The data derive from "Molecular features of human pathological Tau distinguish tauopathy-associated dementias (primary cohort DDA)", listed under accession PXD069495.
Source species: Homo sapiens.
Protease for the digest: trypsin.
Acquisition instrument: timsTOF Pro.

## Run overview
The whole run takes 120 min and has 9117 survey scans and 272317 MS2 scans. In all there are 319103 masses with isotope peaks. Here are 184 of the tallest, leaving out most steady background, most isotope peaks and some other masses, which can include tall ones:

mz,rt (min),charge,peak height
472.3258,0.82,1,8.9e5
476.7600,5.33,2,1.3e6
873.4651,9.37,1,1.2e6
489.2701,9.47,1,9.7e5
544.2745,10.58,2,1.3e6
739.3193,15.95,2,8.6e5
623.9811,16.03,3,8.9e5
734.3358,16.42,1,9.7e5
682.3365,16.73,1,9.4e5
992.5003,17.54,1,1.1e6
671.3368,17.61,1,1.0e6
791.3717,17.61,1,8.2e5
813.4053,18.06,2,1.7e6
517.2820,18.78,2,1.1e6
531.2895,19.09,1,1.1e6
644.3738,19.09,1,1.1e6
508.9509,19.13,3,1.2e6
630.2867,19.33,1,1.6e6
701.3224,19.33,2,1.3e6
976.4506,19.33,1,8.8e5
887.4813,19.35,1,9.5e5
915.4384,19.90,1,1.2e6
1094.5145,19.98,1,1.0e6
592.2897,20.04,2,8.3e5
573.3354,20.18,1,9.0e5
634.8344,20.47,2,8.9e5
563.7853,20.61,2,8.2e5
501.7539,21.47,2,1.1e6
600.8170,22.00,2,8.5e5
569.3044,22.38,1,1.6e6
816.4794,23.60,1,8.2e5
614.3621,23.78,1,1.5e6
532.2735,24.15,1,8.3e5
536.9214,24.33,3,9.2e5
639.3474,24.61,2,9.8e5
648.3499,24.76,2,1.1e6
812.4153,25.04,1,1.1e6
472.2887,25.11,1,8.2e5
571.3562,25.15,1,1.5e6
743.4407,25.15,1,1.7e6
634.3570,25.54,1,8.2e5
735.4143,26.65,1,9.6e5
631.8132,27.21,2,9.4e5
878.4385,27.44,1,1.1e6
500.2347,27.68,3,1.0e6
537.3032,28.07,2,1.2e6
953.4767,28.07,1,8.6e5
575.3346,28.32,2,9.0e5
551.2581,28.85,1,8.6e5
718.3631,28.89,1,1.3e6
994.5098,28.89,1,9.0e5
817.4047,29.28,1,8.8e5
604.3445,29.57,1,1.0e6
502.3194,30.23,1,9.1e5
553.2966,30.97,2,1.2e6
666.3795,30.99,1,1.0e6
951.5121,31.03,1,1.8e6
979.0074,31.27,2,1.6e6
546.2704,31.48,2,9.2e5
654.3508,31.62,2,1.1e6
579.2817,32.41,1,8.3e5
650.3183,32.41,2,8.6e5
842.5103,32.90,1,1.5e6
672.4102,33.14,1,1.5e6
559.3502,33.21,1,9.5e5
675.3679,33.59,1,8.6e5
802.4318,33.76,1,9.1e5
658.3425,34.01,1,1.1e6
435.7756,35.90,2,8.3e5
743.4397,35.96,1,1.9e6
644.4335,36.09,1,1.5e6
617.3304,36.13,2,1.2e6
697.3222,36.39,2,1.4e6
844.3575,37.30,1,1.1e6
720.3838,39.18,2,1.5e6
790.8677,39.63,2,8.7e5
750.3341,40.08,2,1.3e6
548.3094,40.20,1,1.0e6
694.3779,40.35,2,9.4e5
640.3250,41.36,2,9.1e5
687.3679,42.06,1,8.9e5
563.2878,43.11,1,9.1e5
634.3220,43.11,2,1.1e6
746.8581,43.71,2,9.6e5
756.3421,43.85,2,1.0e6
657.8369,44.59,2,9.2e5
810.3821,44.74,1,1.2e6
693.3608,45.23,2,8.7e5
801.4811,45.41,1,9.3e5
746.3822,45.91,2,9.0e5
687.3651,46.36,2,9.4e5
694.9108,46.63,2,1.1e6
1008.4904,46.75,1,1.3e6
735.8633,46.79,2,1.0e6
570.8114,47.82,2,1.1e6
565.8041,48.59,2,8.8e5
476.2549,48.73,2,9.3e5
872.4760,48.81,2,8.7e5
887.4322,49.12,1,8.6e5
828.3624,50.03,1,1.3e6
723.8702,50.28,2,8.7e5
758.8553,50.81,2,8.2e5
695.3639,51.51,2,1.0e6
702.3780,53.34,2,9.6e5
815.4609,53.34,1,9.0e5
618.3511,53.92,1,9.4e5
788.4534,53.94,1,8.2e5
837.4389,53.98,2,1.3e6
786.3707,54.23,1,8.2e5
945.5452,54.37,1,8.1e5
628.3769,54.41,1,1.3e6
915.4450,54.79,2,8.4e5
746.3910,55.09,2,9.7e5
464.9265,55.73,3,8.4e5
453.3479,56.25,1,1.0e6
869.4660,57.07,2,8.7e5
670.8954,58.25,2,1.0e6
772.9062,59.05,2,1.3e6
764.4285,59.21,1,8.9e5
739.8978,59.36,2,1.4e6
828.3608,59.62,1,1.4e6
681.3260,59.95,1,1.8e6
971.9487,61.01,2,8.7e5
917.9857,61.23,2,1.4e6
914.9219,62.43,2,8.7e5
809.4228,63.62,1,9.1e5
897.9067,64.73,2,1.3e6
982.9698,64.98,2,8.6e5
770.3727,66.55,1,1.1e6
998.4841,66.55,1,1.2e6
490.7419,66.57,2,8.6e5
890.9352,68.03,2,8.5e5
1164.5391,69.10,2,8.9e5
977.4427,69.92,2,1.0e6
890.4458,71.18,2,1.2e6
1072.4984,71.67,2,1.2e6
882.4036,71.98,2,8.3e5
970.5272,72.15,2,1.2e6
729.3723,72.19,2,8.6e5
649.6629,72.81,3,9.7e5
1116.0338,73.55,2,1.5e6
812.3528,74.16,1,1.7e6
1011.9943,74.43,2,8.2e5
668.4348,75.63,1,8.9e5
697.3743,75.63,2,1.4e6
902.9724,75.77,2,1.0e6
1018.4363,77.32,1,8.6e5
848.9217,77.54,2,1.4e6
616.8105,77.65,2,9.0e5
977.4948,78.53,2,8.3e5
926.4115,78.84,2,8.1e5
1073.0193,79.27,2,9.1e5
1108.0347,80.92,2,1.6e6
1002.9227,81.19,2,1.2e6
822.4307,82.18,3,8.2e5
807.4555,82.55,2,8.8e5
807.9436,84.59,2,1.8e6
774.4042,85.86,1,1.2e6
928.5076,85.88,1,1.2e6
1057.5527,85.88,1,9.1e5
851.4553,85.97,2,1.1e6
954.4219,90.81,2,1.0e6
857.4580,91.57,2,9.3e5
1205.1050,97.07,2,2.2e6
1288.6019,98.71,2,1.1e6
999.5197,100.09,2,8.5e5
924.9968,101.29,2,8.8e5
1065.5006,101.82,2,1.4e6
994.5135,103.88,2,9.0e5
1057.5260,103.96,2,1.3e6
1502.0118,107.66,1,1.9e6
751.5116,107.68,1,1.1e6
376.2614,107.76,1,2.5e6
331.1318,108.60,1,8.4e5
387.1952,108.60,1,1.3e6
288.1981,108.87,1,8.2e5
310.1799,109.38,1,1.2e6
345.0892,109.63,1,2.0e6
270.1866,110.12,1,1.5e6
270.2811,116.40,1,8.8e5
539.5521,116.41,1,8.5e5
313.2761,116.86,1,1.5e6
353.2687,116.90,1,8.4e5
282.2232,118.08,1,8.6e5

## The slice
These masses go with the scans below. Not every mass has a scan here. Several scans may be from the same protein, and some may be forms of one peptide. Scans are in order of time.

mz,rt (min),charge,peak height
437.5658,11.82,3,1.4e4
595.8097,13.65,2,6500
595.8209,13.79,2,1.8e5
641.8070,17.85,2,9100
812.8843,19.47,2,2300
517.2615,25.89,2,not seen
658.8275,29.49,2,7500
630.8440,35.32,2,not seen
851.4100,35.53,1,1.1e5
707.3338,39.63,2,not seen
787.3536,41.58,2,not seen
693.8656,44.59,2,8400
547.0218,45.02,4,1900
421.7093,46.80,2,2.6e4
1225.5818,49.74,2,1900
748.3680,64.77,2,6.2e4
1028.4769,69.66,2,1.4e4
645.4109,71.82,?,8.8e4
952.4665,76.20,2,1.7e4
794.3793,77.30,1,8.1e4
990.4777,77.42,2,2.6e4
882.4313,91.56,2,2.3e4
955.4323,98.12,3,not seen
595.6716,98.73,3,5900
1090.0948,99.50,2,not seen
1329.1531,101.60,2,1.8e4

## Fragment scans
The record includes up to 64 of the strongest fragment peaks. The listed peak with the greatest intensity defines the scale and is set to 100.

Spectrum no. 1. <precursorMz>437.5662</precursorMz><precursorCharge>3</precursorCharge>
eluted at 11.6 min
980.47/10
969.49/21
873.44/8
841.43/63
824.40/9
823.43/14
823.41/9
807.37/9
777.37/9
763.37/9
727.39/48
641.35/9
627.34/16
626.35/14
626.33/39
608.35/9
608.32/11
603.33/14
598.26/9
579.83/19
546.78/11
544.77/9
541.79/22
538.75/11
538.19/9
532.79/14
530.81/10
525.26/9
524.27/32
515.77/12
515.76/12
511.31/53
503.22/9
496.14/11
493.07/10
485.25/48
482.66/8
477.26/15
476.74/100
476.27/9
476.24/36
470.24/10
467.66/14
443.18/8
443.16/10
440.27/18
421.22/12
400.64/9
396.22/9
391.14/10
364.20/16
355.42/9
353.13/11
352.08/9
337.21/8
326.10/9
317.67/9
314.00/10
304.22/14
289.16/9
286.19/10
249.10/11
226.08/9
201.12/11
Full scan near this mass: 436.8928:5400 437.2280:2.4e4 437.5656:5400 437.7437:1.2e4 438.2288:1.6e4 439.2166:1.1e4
Assignments:
m/z 440.27: y3 +HKR
m/z 511.31: y4 +A
m/z 626.33: y5 +D
m/z 727.39: y6 +T
m/z 364.20: y6(2+)
m/z 841.43: y7 +N
m/z 421.22: y7(2+)
m/z 969.49: y8 +Q
m/z 485.25: y8(2+)
m/z 541.79: y9(2+) +L
m/z 286.19: y2-NH3
m/z 608.32: y5-H2O
m/z 823.41: y7-H2O
m/z 824.40: y7-NH3
m/z 476.24: y8-H2O(2+)
m/z 476.74: y8-NH3(2+)
m/z 532.79: y9-H2O(2+)
m/z 201.12: a2
Proposed peptide: DLLQNTDAHKR (0.99)
Protein: Nesprin-1 (SYNE1, Q8NF91)

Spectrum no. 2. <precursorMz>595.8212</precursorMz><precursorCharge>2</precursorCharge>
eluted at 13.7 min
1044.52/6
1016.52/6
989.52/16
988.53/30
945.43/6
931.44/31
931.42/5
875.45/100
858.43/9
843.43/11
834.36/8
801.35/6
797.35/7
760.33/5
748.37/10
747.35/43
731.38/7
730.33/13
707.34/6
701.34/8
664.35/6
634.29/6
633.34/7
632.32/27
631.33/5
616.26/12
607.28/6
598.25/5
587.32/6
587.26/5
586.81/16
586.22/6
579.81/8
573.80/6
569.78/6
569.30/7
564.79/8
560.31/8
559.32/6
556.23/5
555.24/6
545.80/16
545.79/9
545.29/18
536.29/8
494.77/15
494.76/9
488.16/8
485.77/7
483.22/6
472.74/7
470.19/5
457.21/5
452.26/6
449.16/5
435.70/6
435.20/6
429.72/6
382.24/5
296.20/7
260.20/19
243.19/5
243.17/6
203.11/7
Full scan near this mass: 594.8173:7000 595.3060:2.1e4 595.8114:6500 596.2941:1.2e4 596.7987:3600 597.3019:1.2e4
Assignments:
m/z 260.20: y2 +LK
m/z 632.32: y5 +QED
m/z 747.35: y6 +D
m/z 875.45: y7 +K
m/z 988.53: y8 +I
m/z 494.77: y8(2+)
m/z 545.29: y9(2+) +T
m/z 559.32: b5
m/z 931.44: b8 +QED
m/z 1044.52: b9 +L
m/z 243.17: y2-NH3
m/z 730.33: y6-NH3
m/z 858.43: y7-NH3
m/z 429.72: y7-NH3(2+)
m/z 485.77: y8-H2O(2+)
m/z 536.29: y9-H2O(2+)
m/z 586.81: parent-H2O(2+)
m/z 488.16: internal-DQED
Proposed peptide: TTIKDQEDLK (0.99)
Protein: Nesprin-1 (SYNE1, Q8NF91)

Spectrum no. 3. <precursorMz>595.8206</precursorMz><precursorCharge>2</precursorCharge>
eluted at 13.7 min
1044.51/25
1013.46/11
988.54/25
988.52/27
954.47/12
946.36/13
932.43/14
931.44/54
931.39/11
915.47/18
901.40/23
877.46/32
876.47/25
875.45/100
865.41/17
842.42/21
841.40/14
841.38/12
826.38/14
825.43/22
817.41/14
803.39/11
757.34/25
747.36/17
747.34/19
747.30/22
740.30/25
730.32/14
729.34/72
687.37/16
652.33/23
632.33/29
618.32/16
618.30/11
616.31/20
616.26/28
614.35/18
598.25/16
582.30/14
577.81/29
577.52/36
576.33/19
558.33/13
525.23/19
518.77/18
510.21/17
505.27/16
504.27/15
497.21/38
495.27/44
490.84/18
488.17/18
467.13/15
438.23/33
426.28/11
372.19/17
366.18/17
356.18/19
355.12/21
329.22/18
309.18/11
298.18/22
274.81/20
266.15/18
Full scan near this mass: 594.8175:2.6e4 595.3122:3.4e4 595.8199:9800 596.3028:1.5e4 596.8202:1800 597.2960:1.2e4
Same precursor as scan 2 and at about the same time. The peaks in common include that scan's b8, b9, y5, y6, y7 and y8.
Assignments:
m/z 504.27: y4
m/z 632.33: y5 +Q
m/z 747.36: y6 +D
m/z 875.45: y7 +K
m/z 438.23: y7(2+)
m/z 988.54: y8 +I
m/z 687.37: b6
m/z 931.44: b8 +ED
m/z 1044.51: b9 +L
m/z 729.34: y6-H2O
m/z 730.32: y6-NH3
m/z 298.18: b3-H2O
m/z 426.28: b4-H2O
m/z 372.19: internal-KDQ
m/z 488.17: internal-DQED
Proposed peptide: TTIKDQEDLK (0.99)
Protein: Nesprin-1 (SYNE1, Q8NF91)

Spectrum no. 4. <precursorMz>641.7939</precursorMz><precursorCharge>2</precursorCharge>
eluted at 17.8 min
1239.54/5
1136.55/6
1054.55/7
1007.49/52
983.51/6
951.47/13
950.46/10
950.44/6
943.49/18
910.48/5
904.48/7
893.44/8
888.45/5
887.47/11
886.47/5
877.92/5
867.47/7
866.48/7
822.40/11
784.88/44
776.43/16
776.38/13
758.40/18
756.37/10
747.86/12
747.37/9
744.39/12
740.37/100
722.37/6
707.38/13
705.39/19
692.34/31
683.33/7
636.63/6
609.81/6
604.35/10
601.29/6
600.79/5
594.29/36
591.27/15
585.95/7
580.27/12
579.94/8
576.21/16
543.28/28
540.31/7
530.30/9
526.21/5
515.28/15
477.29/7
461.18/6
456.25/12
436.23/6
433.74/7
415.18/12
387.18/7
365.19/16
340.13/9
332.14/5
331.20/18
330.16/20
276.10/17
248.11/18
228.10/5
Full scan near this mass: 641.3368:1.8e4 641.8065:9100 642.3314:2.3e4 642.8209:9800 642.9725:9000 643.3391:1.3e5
Assignments:
m/z 604.35: y5
m/z 705.39: y6 +T
m/z 776.43: y7 +A
m/z 904.48: y8 +Q
m/z 758.40: y7-H2O
m/z 886.47: y8-H2O
m/z 887.47: y8-NH3
Proposed peptide: M[+15.9949]GC[+71.0371]QATQLTSR (0.90)
Protein: Nesprin-1 (SYNE1, Q8NF91)

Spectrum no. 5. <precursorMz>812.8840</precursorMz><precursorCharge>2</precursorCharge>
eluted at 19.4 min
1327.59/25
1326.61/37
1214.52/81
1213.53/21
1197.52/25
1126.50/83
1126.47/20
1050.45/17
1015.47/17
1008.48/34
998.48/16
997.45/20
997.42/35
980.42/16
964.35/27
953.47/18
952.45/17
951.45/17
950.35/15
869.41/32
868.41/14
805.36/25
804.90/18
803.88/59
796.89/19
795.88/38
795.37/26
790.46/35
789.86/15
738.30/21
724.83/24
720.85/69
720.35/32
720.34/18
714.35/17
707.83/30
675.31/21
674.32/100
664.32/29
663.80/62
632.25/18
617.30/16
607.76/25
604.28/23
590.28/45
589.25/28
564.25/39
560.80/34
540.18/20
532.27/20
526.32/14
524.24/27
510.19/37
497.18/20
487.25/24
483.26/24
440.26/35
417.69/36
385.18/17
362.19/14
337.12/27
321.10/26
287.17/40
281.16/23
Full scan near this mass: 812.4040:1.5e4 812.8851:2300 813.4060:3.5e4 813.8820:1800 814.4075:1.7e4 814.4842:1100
Assignments:
m/z 617.30: y6
m/z 674.32: y7 +G
m/z 868.41: y9 +GH
m/z 997.45: y10 +E
m/z 1126.50: y11 +E
m/z 1213.53: y12 +S
m/z 1326.61: y13 +L
m/z 663.80: y13(2+)
m/z 720.35: y14(2+) +L
m/z 951.45: b9
m/z 1008.48: b10 +G
m/z 980.42: y10-NH3
m/z 281.16: b3-H2O
m/z 803.88: parent-H2O(2+)
m/z 952.45: b9+i
Proposed peptide: GQLLSEEGHGAGQEGR (0.99)
Protein: Nesprin-1 (SYNE1, Q8NF91)

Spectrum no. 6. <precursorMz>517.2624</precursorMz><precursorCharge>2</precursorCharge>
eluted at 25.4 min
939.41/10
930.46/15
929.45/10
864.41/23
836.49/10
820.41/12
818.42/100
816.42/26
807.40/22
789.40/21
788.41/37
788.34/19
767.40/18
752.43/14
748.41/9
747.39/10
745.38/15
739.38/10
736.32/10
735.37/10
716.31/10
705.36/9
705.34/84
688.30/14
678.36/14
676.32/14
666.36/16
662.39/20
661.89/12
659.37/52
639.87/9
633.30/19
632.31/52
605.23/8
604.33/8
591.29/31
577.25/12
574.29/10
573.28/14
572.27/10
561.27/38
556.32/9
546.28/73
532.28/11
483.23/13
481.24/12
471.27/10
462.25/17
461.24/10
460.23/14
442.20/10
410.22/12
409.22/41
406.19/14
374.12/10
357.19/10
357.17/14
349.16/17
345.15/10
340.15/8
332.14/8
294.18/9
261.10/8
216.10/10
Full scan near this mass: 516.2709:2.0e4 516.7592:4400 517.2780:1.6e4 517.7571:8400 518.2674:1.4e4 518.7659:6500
Assignments:
m/z 349.16: y2 +C[+71.0371]R
m/z 462.25: y3 +L
m/z 591.29: y4 +E
m/z 705.34: y5 +N
m/z 818.42: y6 +L
m/z 216.10: b2 +SQ
m/z 572.27: b5 +LNE
m/z 332.14: y2-NH3
m/z 573.28: y4-H2O
m/z 688.30: y5-NH3
m/z 929.45: y7-NH3
m/z 357.17: internal-LNE
Proposed peptide: SQLNELC[+71.0371]R (0.99)
Protein: Nesprin-1 (SYNE1, Q8NF91)

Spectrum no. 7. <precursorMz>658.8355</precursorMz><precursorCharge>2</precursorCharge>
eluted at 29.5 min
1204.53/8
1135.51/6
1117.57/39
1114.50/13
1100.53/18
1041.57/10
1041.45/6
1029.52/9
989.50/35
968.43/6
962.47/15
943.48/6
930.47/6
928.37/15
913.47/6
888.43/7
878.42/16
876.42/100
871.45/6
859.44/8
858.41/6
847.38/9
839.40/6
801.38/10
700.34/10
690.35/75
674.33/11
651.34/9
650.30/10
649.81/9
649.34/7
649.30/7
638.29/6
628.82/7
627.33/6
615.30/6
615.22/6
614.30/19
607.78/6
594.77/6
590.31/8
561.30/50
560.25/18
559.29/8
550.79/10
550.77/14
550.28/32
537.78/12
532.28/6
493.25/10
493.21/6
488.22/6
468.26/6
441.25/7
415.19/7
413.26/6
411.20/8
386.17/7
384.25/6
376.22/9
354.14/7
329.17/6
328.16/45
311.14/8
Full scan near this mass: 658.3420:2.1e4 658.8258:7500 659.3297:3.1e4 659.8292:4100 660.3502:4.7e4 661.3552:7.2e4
Assignments:
m/z 376.22: y4
m/z 561.30: y6 +GQ
m/z 690.35: y7 +E
m/z 876.42: y8 +W
m/z 989.50: y9 +L
m/z 1117.57: y10 +Q
m/z 559.29: y10(2+)
m/z 328.16: b3 +AQQ
m/z 441.25: b4 +L
m/z 627.33: b5 +W
m/z 858.41: y8-H2O
m/z 1100.53: y10-NH3
m/z 550.28: y10-H2O(2+)
m/z 550.77: y10-NH3(2+)
m/z 614.30: y11-H2O(2+)
m/z 311.14: b3-NH3
m/z 386.17: internal-EGQA
Proposed peptide: AQQLWEGQAASK (0.99)
Protein: Nesprin-1 (SYNE1, Q8NF91)

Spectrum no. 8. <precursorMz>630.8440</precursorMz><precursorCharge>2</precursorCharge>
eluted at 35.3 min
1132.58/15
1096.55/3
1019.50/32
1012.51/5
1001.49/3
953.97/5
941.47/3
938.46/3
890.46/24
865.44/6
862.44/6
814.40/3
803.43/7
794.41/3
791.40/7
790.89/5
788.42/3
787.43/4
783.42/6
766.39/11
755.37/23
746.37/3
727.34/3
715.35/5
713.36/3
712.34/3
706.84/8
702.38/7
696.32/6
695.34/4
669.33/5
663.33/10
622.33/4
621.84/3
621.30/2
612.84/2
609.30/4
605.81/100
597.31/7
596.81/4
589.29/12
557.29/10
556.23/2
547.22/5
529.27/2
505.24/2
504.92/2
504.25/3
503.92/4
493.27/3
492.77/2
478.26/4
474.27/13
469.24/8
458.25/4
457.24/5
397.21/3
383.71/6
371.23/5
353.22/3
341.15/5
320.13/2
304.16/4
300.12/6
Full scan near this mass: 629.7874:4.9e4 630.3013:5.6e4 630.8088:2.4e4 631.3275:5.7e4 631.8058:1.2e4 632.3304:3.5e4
Assignments:
m/z 304.16: y2 +ER
m/z 474.27: y4 +GL
m/z 589.29: y5 +D
m/z 702.38: y6 +L
m/z 803.43: y7 +T
m/z 890.46: y8 +S
m/z 1019.50: y9 +E
m/z 1132.58: y10 +L
m/z 371.23: b3 +KLE
m/z 458.25: b4 +S
m/z 787.43: b7 +TLD
m/z 457.24: y4-NH3
m/z 1001.49: y9-H2O
m/z 353.22: b3-H2O
m/z 621.84: parent-H2O(2+)
m/z 622.33: parent-NH3(2+)
Proposed peptide: KLESTLDGLER (0.99)
Protein: Nesprin-1 (SYNE1, Q8NF91)

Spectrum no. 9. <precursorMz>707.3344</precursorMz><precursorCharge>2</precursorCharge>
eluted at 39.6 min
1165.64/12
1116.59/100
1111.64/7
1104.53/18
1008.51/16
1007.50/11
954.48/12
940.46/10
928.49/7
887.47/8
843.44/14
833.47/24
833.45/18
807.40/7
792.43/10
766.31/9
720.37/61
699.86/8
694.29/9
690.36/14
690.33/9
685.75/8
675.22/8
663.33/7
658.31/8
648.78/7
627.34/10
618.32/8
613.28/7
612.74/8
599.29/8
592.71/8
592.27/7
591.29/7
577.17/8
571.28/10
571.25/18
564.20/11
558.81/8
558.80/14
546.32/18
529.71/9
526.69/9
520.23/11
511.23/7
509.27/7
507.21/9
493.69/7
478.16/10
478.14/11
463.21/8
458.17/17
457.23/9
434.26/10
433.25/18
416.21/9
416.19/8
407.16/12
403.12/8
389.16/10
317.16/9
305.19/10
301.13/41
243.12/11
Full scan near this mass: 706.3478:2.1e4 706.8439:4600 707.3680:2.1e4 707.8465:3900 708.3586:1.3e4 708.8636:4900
Assignments:
m/z 305.19: y3 +ASK
m/z 433.25: y4 +Q
m/z 546.32: y5 +L
m/z 720.37: y6 +C[+71.0371]
m/z 833.45: y7 +L
m/z 1007.50: y8 +C[+71.0371]
m/z 407.16: b3 +EYN
m/z 694.29: b5 +C[+71.0371]L
m/z 416.21: y4-NH3
m/z 1104.53: y9-NH3
Proposed peptide: EYNC[+71.0371]LC[+71.0371]LQASK (0.99)
Protein: Nesprin-1 (SYNE1, Q8NF91)

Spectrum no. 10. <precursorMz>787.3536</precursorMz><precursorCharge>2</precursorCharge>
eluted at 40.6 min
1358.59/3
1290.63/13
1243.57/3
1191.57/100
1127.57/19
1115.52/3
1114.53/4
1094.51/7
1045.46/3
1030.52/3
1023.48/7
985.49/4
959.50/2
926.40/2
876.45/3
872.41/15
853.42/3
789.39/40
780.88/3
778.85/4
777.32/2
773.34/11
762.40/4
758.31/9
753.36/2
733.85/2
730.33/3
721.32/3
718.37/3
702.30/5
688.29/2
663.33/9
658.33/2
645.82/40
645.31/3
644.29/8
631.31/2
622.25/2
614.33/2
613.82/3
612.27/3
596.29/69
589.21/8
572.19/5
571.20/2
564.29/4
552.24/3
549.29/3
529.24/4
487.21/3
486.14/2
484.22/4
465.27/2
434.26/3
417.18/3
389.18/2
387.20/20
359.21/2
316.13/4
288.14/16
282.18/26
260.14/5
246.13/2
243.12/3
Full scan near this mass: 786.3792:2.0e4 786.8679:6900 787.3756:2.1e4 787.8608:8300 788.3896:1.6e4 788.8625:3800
Assignments:
m/z 644.29: y4
m/z 773.34: y5 +E
m/z 872.41: y6 +V
m/z 985.49: y7 +I
m/z 1114.53: y8 +E
m/z 1243.57: y9 +E
m/z 1358.59: y10 +D
m/z 730.33: y11(2+) +T
m/z 589.21: b5
m/z 702.30: b6 +I
m/z 721.32: y11-H2O(2+)
m/z 571.20: b5-H2O
m/z 572.19: b5-NH3
m/z 778.85: parent-NH3(2+)
Proposed peptide: NTDEEIVEC[+71.0371]WHK (0.90)
Protein: Nesprin-1 (SYNE1, Q8NF91)

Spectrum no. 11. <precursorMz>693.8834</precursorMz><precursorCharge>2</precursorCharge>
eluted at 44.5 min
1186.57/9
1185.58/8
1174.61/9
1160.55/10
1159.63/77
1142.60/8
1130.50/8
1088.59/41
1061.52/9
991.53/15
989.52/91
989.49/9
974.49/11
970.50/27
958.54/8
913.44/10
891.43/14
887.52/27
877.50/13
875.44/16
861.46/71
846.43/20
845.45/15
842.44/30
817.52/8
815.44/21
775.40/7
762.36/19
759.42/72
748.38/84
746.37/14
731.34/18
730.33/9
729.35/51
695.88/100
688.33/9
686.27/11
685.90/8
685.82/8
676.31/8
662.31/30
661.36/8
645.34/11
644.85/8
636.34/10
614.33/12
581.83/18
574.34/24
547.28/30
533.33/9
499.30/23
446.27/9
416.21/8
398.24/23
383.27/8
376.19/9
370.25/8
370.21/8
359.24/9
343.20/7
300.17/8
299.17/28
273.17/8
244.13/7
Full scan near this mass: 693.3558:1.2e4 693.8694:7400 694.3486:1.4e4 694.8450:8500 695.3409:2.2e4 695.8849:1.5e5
Assignments:
m/z 359.24: y3 +ALR
m/z 446.27: y4 +S
m/z 574.34: y5 +Q
m/z 748.38: y6 +C[+71.0371]
m/z 861.46: y7 +L
m/z 989.52: y8 +Q
m/z 1088.59: y9 +V
m/z 1159.63: y10 +A
m/z 299.17: b3 +VQA
m/z 398.24: b4 +V
m/z 1142.60: y10-NH3
m/z 370.25: a4
Proposed peptide: VQAVQLC[+71.0371]QSALR (0.99)
Protein: Nesprin-1 (SYNE1, Q8NF91)

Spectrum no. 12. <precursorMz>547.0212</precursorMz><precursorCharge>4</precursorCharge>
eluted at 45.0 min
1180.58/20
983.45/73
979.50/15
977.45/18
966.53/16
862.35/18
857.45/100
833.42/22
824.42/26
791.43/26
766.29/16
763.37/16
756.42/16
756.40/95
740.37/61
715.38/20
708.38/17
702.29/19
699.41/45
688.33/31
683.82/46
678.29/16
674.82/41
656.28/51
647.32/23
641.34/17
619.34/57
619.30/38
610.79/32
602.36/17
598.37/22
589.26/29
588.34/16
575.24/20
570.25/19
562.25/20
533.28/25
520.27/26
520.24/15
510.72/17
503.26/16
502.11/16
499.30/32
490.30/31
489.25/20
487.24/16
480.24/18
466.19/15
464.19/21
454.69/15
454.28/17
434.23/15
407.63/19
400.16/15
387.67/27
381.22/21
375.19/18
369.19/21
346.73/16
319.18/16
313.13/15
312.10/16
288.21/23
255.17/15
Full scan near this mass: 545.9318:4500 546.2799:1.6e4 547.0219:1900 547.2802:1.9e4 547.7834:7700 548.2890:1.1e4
Assignments:
m/z 288.21: y2 +LR
m/z 490.30: y4 +TT
m/z 619.34: y5 +E
m/z 756.40: y6 +H
m/z 857.45: y7 +T
m/z 533.28: y9(2+) +AH
m/z 1180.58: y10 +D
m/z 619.30: y11(2+) +G
m/z 683.82: y12(2+) +E
m/z 740.37: y13(2+) +L
m/z 833.42: y15(2+) +SV
m/z 520.24: b4
m/z 610.79: y11-NH3(2+)
m/z 674.82: y12-H2O(2+)
m/z 824.42: y15-H2O(2+)
m/z 589.26: b5-H2O
m/z 688.33: b6-H2O
Proposed peptide: LDQYSVLEGDAHTHETTLR (0.99)
Protein: Nesprin-1 (SYNE1, Q8NF91)

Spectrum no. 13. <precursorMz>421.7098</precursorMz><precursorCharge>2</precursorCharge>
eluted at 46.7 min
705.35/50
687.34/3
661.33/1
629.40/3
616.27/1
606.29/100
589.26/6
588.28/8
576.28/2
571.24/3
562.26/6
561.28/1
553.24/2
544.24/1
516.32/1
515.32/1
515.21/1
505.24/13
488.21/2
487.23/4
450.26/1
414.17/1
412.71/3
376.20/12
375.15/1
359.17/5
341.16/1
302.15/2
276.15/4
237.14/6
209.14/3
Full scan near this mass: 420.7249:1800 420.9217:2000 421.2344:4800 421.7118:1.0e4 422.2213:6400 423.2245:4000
Assignments:
m/z 376.20: y3 +NSR
m/z 606.29: y5 +ET
m/z 705.35: y6 +V
m/z 237.14: b2 +HV
m/z 359.17: y3-NH3
m/z 588.28: y5-H2O
m/z 589.26: y5-NH3
m/z 687.34: y6-H2O
m/z 209.14: a2
m/z 412.71: parent-H2O(2+)
Proposed peptide: HVETNSR (0.70); or HVTENSR (0.15); or something unlisted (0.15)
Protein: Nesprin-1 (SYNE1, Q8NF91), if the peptide is right

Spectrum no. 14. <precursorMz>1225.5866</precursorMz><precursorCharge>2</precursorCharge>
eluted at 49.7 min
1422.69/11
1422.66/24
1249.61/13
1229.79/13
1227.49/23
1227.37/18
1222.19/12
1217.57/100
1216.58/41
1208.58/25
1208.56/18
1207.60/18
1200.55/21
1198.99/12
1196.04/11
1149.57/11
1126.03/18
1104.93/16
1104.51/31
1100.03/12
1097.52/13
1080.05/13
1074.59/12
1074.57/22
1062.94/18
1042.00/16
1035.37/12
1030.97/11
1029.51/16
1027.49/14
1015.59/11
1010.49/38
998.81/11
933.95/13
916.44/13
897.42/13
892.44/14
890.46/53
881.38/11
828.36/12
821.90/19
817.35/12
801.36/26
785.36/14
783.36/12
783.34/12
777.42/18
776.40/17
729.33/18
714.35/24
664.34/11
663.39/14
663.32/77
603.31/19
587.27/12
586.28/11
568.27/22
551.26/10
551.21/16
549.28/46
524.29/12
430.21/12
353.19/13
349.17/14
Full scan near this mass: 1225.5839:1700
Assignments:
m/z 349.17: y2 +C[+71.0371]R
m/z 549.28: y4 +SL
m/z 663.32: y5 +N
m/z 776.40: y6 +L
m/z 890.46: y7 +N
m/z 1422.66: y12
m/z 1104.51: y19(2+)
m/z 586.28: b5
m/z 714.35: b6 +Q
m/z 801.36: b7 +S
m/z 568.27: b5-H2O
m/z 783.36: b7-H2O
m/z 897.42: b8-H2O
m/z 1010.49: b9-H2O
m/z 1097.52: b10-H2O
m/z 1216.58: parent-H2O(2+)
Proposed peptide: ELQSQQSNISSTQENLNSLC[+71.0371]R (0.99)
Protein: Nesprin-1 (SYNE1, Q8NF91)

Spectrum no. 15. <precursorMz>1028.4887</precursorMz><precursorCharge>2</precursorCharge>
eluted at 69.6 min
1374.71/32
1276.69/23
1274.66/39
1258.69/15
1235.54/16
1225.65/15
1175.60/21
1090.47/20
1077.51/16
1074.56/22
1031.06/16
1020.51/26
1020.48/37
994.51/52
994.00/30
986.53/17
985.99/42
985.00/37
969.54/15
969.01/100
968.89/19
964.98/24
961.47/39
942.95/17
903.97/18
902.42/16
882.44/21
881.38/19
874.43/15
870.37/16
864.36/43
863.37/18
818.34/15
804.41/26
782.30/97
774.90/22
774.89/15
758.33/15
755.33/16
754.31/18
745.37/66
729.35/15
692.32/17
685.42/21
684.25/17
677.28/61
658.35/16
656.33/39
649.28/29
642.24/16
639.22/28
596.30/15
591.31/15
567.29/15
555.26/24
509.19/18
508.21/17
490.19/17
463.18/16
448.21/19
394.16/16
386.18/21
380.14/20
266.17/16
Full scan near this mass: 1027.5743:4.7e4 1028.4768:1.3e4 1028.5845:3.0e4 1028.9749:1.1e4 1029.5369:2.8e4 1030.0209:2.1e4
Assignments:
m/z 656.33: y6
m/z 874.43: y8 +AF
m/z 961.47: y9 +S
m/z 1074.56: y10 +L
m/z 1175.60: y11 +T
m/z 1274.66: y12 +V
m/z 882.44: y16(2+)
m/z 394.16: b3 +EYT
m/z 509.19: b4 +D
m/z 782.30: b6 +C[+71.0371]V
m/z 881.38: b7 +V
m/z 567.29: y5-H2O
m/z 863.37: b7-H2O
Proposed peptide: EYTDC[+71.0371]VVTLSAFATEAHK (0.99)
Protein: Nesprin-1 (SYNE1, Q8NF91)

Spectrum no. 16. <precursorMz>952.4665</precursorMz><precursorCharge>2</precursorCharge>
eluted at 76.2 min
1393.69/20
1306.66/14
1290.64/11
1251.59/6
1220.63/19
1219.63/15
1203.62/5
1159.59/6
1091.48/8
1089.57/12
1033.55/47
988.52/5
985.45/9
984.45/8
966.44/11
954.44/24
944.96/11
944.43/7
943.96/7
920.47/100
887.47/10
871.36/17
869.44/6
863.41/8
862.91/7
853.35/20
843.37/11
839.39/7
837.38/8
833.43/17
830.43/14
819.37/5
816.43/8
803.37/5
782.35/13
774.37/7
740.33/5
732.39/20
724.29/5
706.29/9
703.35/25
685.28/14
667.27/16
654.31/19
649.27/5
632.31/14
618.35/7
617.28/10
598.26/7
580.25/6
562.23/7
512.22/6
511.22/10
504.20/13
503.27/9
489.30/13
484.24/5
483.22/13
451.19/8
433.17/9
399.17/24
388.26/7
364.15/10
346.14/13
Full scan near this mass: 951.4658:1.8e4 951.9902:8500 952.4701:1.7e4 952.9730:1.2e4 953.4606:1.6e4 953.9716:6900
Assignments:
m/z 388.26: y3 +QLK
m/z 489.30: y4 +T
m/z 618.35: y5 +E
m/z 732.39: y6 +N
m/z 833.43: y7 +T
m/z 920.47: y8 +S
m/z 1033.55: y9 +I
m/z 1219.63: y10 +W
m/z 1306.66: y11 +S
m/z 1393.69: y12 +S
m/z 364.15: b3 +FSE
m/z 511.22: b4 +F
m/z 598.26: b5 +S
m/z 685.28: b6 +S
m/z 871.36: b7 +W
m/z 984.45: b8 +I
m/z 346.14: b3-H2O
m/z 580.25: b5-H2O
m/z 667.27: b6-H2O
m/z 853.35: b7-H2O
m/z 966.44: b8-H2O
m/z 483.22: a4
m/z 843.37: a7
m/z 943.96: parent-NH3(2+)
m/z 985.45: b8+i
m/z 1220.63: y10+i
Proposed peptide: FSEFSSWISTNETQLK (0.99)
Protein: Nesprin-1 (SYNE1, Q8NF91)

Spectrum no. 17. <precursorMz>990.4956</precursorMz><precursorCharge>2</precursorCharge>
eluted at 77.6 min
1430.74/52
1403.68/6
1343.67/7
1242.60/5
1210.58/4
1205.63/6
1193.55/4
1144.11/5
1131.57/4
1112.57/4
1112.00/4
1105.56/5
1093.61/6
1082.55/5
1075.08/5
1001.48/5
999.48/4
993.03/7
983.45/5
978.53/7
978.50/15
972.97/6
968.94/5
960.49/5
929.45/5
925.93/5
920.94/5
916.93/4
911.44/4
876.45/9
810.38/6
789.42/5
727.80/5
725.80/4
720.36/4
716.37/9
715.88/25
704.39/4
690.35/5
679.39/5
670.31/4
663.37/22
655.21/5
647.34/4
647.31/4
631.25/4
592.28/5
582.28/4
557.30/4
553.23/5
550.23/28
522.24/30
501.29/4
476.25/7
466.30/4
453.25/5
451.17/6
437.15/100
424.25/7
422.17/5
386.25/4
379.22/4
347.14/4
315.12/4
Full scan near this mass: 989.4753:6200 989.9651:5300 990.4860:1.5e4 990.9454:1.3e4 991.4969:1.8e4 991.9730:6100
Assignments:
m/z 663.37: y6
m/z 978.50: y9 +SEV
m/z 1205.63: y11 +NI
m/z 1430.74: y13 +PQ
m/z 715.88: y13(2+)
m/z 437.15: b3 +C[+71.0371]FD
m/z 550.23: b4 +I
m/z 960.49: y9-H2O
Proposed peptide: C[+71.0371]FDIPQNISEVSTSLQK (0.90)
Protein: Nesprin-1 (SYNE1, Q8NF91)

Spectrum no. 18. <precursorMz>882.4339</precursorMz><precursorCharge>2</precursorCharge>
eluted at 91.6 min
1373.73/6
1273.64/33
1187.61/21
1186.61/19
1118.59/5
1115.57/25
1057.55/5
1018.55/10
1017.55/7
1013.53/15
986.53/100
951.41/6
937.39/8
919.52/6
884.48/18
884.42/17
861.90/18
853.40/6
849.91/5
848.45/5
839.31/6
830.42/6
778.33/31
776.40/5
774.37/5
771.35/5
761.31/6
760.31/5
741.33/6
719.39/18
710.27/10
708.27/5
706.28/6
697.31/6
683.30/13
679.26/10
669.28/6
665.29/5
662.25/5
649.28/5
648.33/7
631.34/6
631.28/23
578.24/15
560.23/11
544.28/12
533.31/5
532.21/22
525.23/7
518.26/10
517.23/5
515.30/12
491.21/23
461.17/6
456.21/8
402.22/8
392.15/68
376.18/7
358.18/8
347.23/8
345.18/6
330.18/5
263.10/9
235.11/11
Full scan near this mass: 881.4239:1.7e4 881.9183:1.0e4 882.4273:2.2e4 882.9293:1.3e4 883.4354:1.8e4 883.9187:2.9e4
Assignments:
m/z 347.23: y3 +LSK
m/z 533.31: y4 +W
m/z 648.33: y5 +D
m/z 776.40: y6 +Q
m/z 986.53: y8 +PI
m/z 1115.57: y9 +E
m/z 1186.61: y10 +A
m/z 1273.64: y11 +S
m/z 263.10: b2 +DF
m/z 392.15: b3 +E
m/z 491.21: b4 +V
m/z 578.24: b5 +S
m/z 649.28: b6 +A
m/z 778.33: b7 +E
m/z 515.30: y4-H2O
m/z 560.23: b5-H2O
m/z 631.28: b6-H2O
m/z 760.31: b7-H2O
m/z 235.11: a2
m/z 358.18: internal-FEV-H2O
m/z 376.18: internal-FEV
m/z 1187.61: y10+i
Proposed peptide: DFEVSAEPIQDWLSK (0.99)
Protein: Nesprin-1 (SYNE1, Q8NF91)

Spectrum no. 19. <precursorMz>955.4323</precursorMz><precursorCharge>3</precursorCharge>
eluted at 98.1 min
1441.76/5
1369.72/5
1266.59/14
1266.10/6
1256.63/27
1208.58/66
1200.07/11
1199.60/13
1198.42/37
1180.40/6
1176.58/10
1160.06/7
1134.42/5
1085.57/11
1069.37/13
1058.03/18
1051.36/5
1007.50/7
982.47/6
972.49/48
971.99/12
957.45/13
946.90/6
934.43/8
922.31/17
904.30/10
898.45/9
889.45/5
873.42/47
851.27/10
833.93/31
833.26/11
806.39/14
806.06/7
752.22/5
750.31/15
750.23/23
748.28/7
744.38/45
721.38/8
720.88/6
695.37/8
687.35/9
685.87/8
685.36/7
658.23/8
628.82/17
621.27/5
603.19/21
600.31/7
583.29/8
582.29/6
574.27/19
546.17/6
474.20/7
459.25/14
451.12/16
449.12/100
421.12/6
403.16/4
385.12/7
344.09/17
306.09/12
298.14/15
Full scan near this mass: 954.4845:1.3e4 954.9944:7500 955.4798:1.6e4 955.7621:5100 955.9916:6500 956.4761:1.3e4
Assignments:
m/z 833.93: y14(2+)
m/z 898.45: y15(2+) +E
m/z 403.16: b4
m/z 1069.37: b9
m/z 1198.42: b10 +E
m/z 889.45: y15-H2O(2+)
m/z 1051.36: b9-H2O
m/z 1180.40: b10-H2O
Proposed peptide: [-17.0265]-QFSGWM[+15.9949]DSMEANLNESERQHAELR (0.40); or [-17.0265]-QFSGWMDSM[+15.9949]EANLNESERQHAELR (0.20); or something unlisted (0.40)
Protein: Nesprin-1 (SYNE1, Q8NF91), if the peptide is right

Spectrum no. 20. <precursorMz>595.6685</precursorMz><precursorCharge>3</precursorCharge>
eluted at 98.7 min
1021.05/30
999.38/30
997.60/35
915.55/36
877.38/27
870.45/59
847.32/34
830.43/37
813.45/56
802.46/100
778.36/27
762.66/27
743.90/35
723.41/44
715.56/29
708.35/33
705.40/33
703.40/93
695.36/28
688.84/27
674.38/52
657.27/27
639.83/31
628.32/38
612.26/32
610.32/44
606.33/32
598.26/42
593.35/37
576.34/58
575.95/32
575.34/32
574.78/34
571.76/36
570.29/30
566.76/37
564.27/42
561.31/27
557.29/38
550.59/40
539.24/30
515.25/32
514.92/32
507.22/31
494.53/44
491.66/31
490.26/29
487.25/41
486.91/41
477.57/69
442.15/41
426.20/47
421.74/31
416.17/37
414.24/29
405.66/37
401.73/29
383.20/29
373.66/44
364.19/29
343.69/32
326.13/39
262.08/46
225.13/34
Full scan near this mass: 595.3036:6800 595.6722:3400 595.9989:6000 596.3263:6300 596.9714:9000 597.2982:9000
Assignments:
m/z 575.34: y5
m/z 703.40: y6 +Q
m/z 802.46: y7 +V
m/z 401.73: y7(2+)
m/z 915.55: y8 +L
m/z 515.25: b5
m/z 628.32: b6 +L
m/z 870.45: b8 +LE
m/z 343.69: y6-NH3(2+)
m/z 426.20: b4-H2O
m/z 610.32: b6-H2O
m/z 723.41: b7-H2O
m/z 487.25: a5
Proposed peptide: EKGEALLELVQDVTLK (0.90)
Protein: Nesprin-1 (SYNE1, Q8NF91)

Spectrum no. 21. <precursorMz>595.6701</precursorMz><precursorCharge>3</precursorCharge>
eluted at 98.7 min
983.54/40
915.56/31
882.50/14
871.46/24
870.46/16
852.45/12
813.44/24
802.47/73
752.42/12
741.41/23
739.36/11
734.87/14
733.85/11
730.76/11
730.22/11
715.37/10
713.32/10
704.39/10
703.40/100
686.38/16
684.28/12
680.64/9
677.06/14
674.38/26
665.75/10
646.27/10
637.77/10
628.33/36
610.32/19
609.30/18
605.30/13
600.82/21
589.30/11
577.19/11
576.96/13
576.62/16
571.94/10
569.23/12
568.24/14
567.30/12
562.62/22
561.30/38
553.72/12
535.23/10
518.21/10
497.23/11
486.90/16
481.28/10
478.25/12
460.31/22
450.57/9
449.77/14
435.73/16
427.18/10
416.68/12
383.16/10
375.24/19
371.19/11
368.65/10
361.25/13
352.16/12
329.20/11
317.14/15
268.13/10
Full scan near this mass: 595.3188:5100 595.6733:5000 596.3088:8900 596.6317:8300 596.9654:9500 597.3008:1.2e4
Same precursor as scan 20 and at about the same time. The peaks in common include scan 20's b6, b8, y6, y7 and y8.
Assignments:
m/z 361.25: y3 +TLK
m/z 460.31: y4 +V
m/z 703.40: y6 +QD
m/z 802.47: y7 +V
m/z 915.56: y8 +L
m/z 628.33: b6
m/z 741.41: b7 +L
m/z 870.46: b8 +E
m/z 435.73: b8(2+)
m/z 983.54: b9 +L
m/z 686.38: y6-NH3
m/z 449.77: y8-NH3(2+)
m/z 427.18: b4-NH3
m/z 497.23: b5-H2O
m/z 610.32: b6-H2O
m/z 852.45: b8-H2O
m/z 371.19: internal-GEAL
Proposed peptide: EKGEALLELVQDVTLK (0.90)
Protein: Nesprin-1 (SYNE1, Q8NF91)

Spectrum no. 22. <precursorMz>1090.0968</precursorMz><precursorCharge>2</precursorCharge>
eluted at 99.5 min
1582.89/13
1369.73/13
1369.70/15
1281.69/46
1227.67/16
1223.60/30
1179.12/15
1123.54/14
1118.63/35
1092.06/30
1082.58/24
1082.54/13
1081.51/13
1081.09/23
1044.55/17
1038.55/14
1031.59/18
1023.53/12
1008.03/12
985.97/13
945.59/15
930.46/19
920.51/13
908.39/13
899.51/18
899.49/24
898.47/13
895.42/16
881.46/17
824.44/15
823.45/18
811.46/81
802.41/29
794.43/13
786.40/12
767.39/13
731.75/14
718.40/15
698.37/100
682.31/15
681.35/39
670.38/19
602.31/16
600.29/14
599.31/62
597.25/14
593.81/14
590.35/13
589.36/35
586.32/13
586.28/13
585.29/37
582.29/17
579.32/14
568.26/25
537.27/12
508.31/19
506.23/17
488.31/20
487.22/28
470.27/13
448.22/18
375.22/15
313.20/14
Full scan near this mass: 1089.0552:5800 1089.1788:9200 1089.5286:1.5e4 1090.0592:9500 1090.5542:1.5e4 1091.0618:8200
Assignments:
m/z 375.22: y3 +EVK
m/z 488.31: y4 +I
m/z 589.36: y5 +T
m/z 718.40: y6 +E
m/z 1031.59: y9 +SLL
m/z 1118.63: y10 +S
m/z 1281.69: y11 +Y
m/z 470.27: b4
m/z 599.31: b5 +E
m/z 698.37: b6 +V
m/z 811.46: b7 +L
m/z 681.35: b6-NH3
m/z 794.43: b7-NH3
m/z 881.46: b8-NH3
m/z 670.38: a6
m/z 1081.09: parent-H2O(2+)
Proposed peptide: LLNEEVLSYSSLLETIEVK (0.99)
Protein: Nesprin-1 (SYNE1, Q8NF91)

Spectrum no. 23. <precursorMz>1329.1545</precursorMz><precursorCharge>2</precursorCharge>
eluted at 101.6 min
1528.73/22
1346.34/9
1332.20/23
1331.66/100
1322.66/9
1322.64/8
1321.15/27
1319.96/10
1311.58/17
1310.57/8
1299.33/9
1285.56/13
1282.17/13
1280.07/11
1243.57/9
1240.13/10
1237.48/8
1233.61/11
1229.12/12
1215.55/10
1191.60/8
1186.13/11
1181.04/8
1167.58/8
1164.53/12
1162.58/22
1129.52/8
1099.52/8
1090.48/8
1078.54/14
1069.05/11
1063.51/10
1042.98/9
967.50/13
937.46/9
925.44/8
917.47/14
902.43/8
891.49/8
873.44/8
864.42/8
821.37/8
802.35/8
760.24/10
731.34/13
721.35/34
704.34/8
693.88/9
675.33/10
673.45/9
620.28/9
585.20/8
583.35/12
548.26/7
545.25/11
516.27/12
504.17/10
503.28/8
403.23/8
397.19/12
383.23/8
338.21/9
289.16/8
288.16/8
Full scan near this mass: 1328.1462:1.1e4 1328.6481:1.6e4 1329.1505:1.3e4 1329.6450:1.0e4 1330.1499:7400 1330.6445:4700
Assignments:
m/z 721.35: y7
m/z 967.50: y9 +FV
m/z 1528.73: y14
m/z 288.16: b3 +LSS
m/z 383.23: b4-H2O
Proposed peptide: LSSIVGLEEEAQSFAQFVTTGESAR selected as M+1 (0.40); or LSSIVGLEEEAQSFAQ[+0.9840]FVTTGESAR (0.15); or something unlisted (0.45)
Protein: Nesprin-1 (SYNE1, Q8NF91), if the peptide is right

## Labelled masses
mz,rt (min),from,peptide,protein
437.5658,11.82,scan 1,DLLQNTDAHKR,SYNE1
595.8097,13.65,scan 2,TTIKDQEDLK,SYNE1
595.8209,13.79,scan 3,TTIKDQEDLK,SYNE1
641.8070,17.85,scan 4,M[+15.9949]GC[+71.0371]QATQLTSR,SYNE1
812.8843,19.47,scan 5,GQLLSEEGHGAGQEGR,SYNE1
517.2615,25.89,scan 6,SQLNELC[+71.0371]R,SYNE1
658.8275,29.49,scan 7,AQQLWEGQAASK,SYNE1
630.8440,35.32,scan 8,KLESTLDGLER,SYNE1
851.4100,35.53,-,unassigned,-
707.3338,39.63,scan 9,EYNC[+71.0371]LC[+71.0371]LQASK,SYNE1
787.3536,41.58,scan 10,NTDEEIVEC[+71.0371]WHK,SYNE1
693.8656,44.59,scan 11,VQAVQLC[+71.0371]QSALR,SYNE1
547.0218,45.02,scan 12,LDQYSVLEGDAHTHETTLR,SYNE1
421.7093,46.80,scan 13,HVETNSR (uncertain),"SYNE1, if the peptide is right"
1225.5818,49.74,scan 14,ELQSQQSNISSTQENLNSLC[+71.0371]R,SYNE1
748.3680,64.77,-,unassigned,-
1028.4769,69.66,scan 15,EYTDC[+71.0371]VVTLSAFATEAHK,SYNE1
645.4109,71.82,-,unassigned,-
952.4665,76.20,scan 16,FSEFSSWISTNETQLK,SYNE1
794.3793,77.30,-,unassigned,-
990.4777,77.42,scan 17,C[+71.0371]FDIPQNISEVSTSLQK,SYNE1
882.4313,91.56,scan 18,DFEVSAEPIQDWLSK,SYNE1
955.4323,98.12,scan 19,[-17.0265]-QFSGWM[+15.9949]DSMEANLNESERQHAELR (only a guess),"SYNE1, if the peptide is right"
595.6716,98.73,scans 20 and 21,EKGEALLELVQDVTLK,SYNE1
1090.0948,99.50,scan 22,LLNEEVLSYSSLLETIEVK,SYNE1
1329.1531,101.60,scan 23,LSSIVGLEEEAQSFAQFVTTGESAR selected as M+1 (only a guess),"SYNE1, if the peptide is right"

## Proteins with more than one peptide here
- Scans 1, 2, 3, 4, 5, 6, 7, 8, 9, 10, 11, 12, 14, 15, 16, 17, 18, 20, 21 and 22: 18 peptides of Nesprin-1 (SYNE1, Q8NF91). These scans cover residues 451-461, 712-729, 1133-1148, 1316-1326, 2113-2122, 2348-2368, 2581-2596, 2990-3001, 3021-3028, 3046-3056, 3090-3106, 3177-3191, 3237-3248, 3434-3452, 3515-3533, 3675-3685, 3878-3893 and 5686-5697 of its 8797 residues. Scans 13, 19 and 23 may belong here too.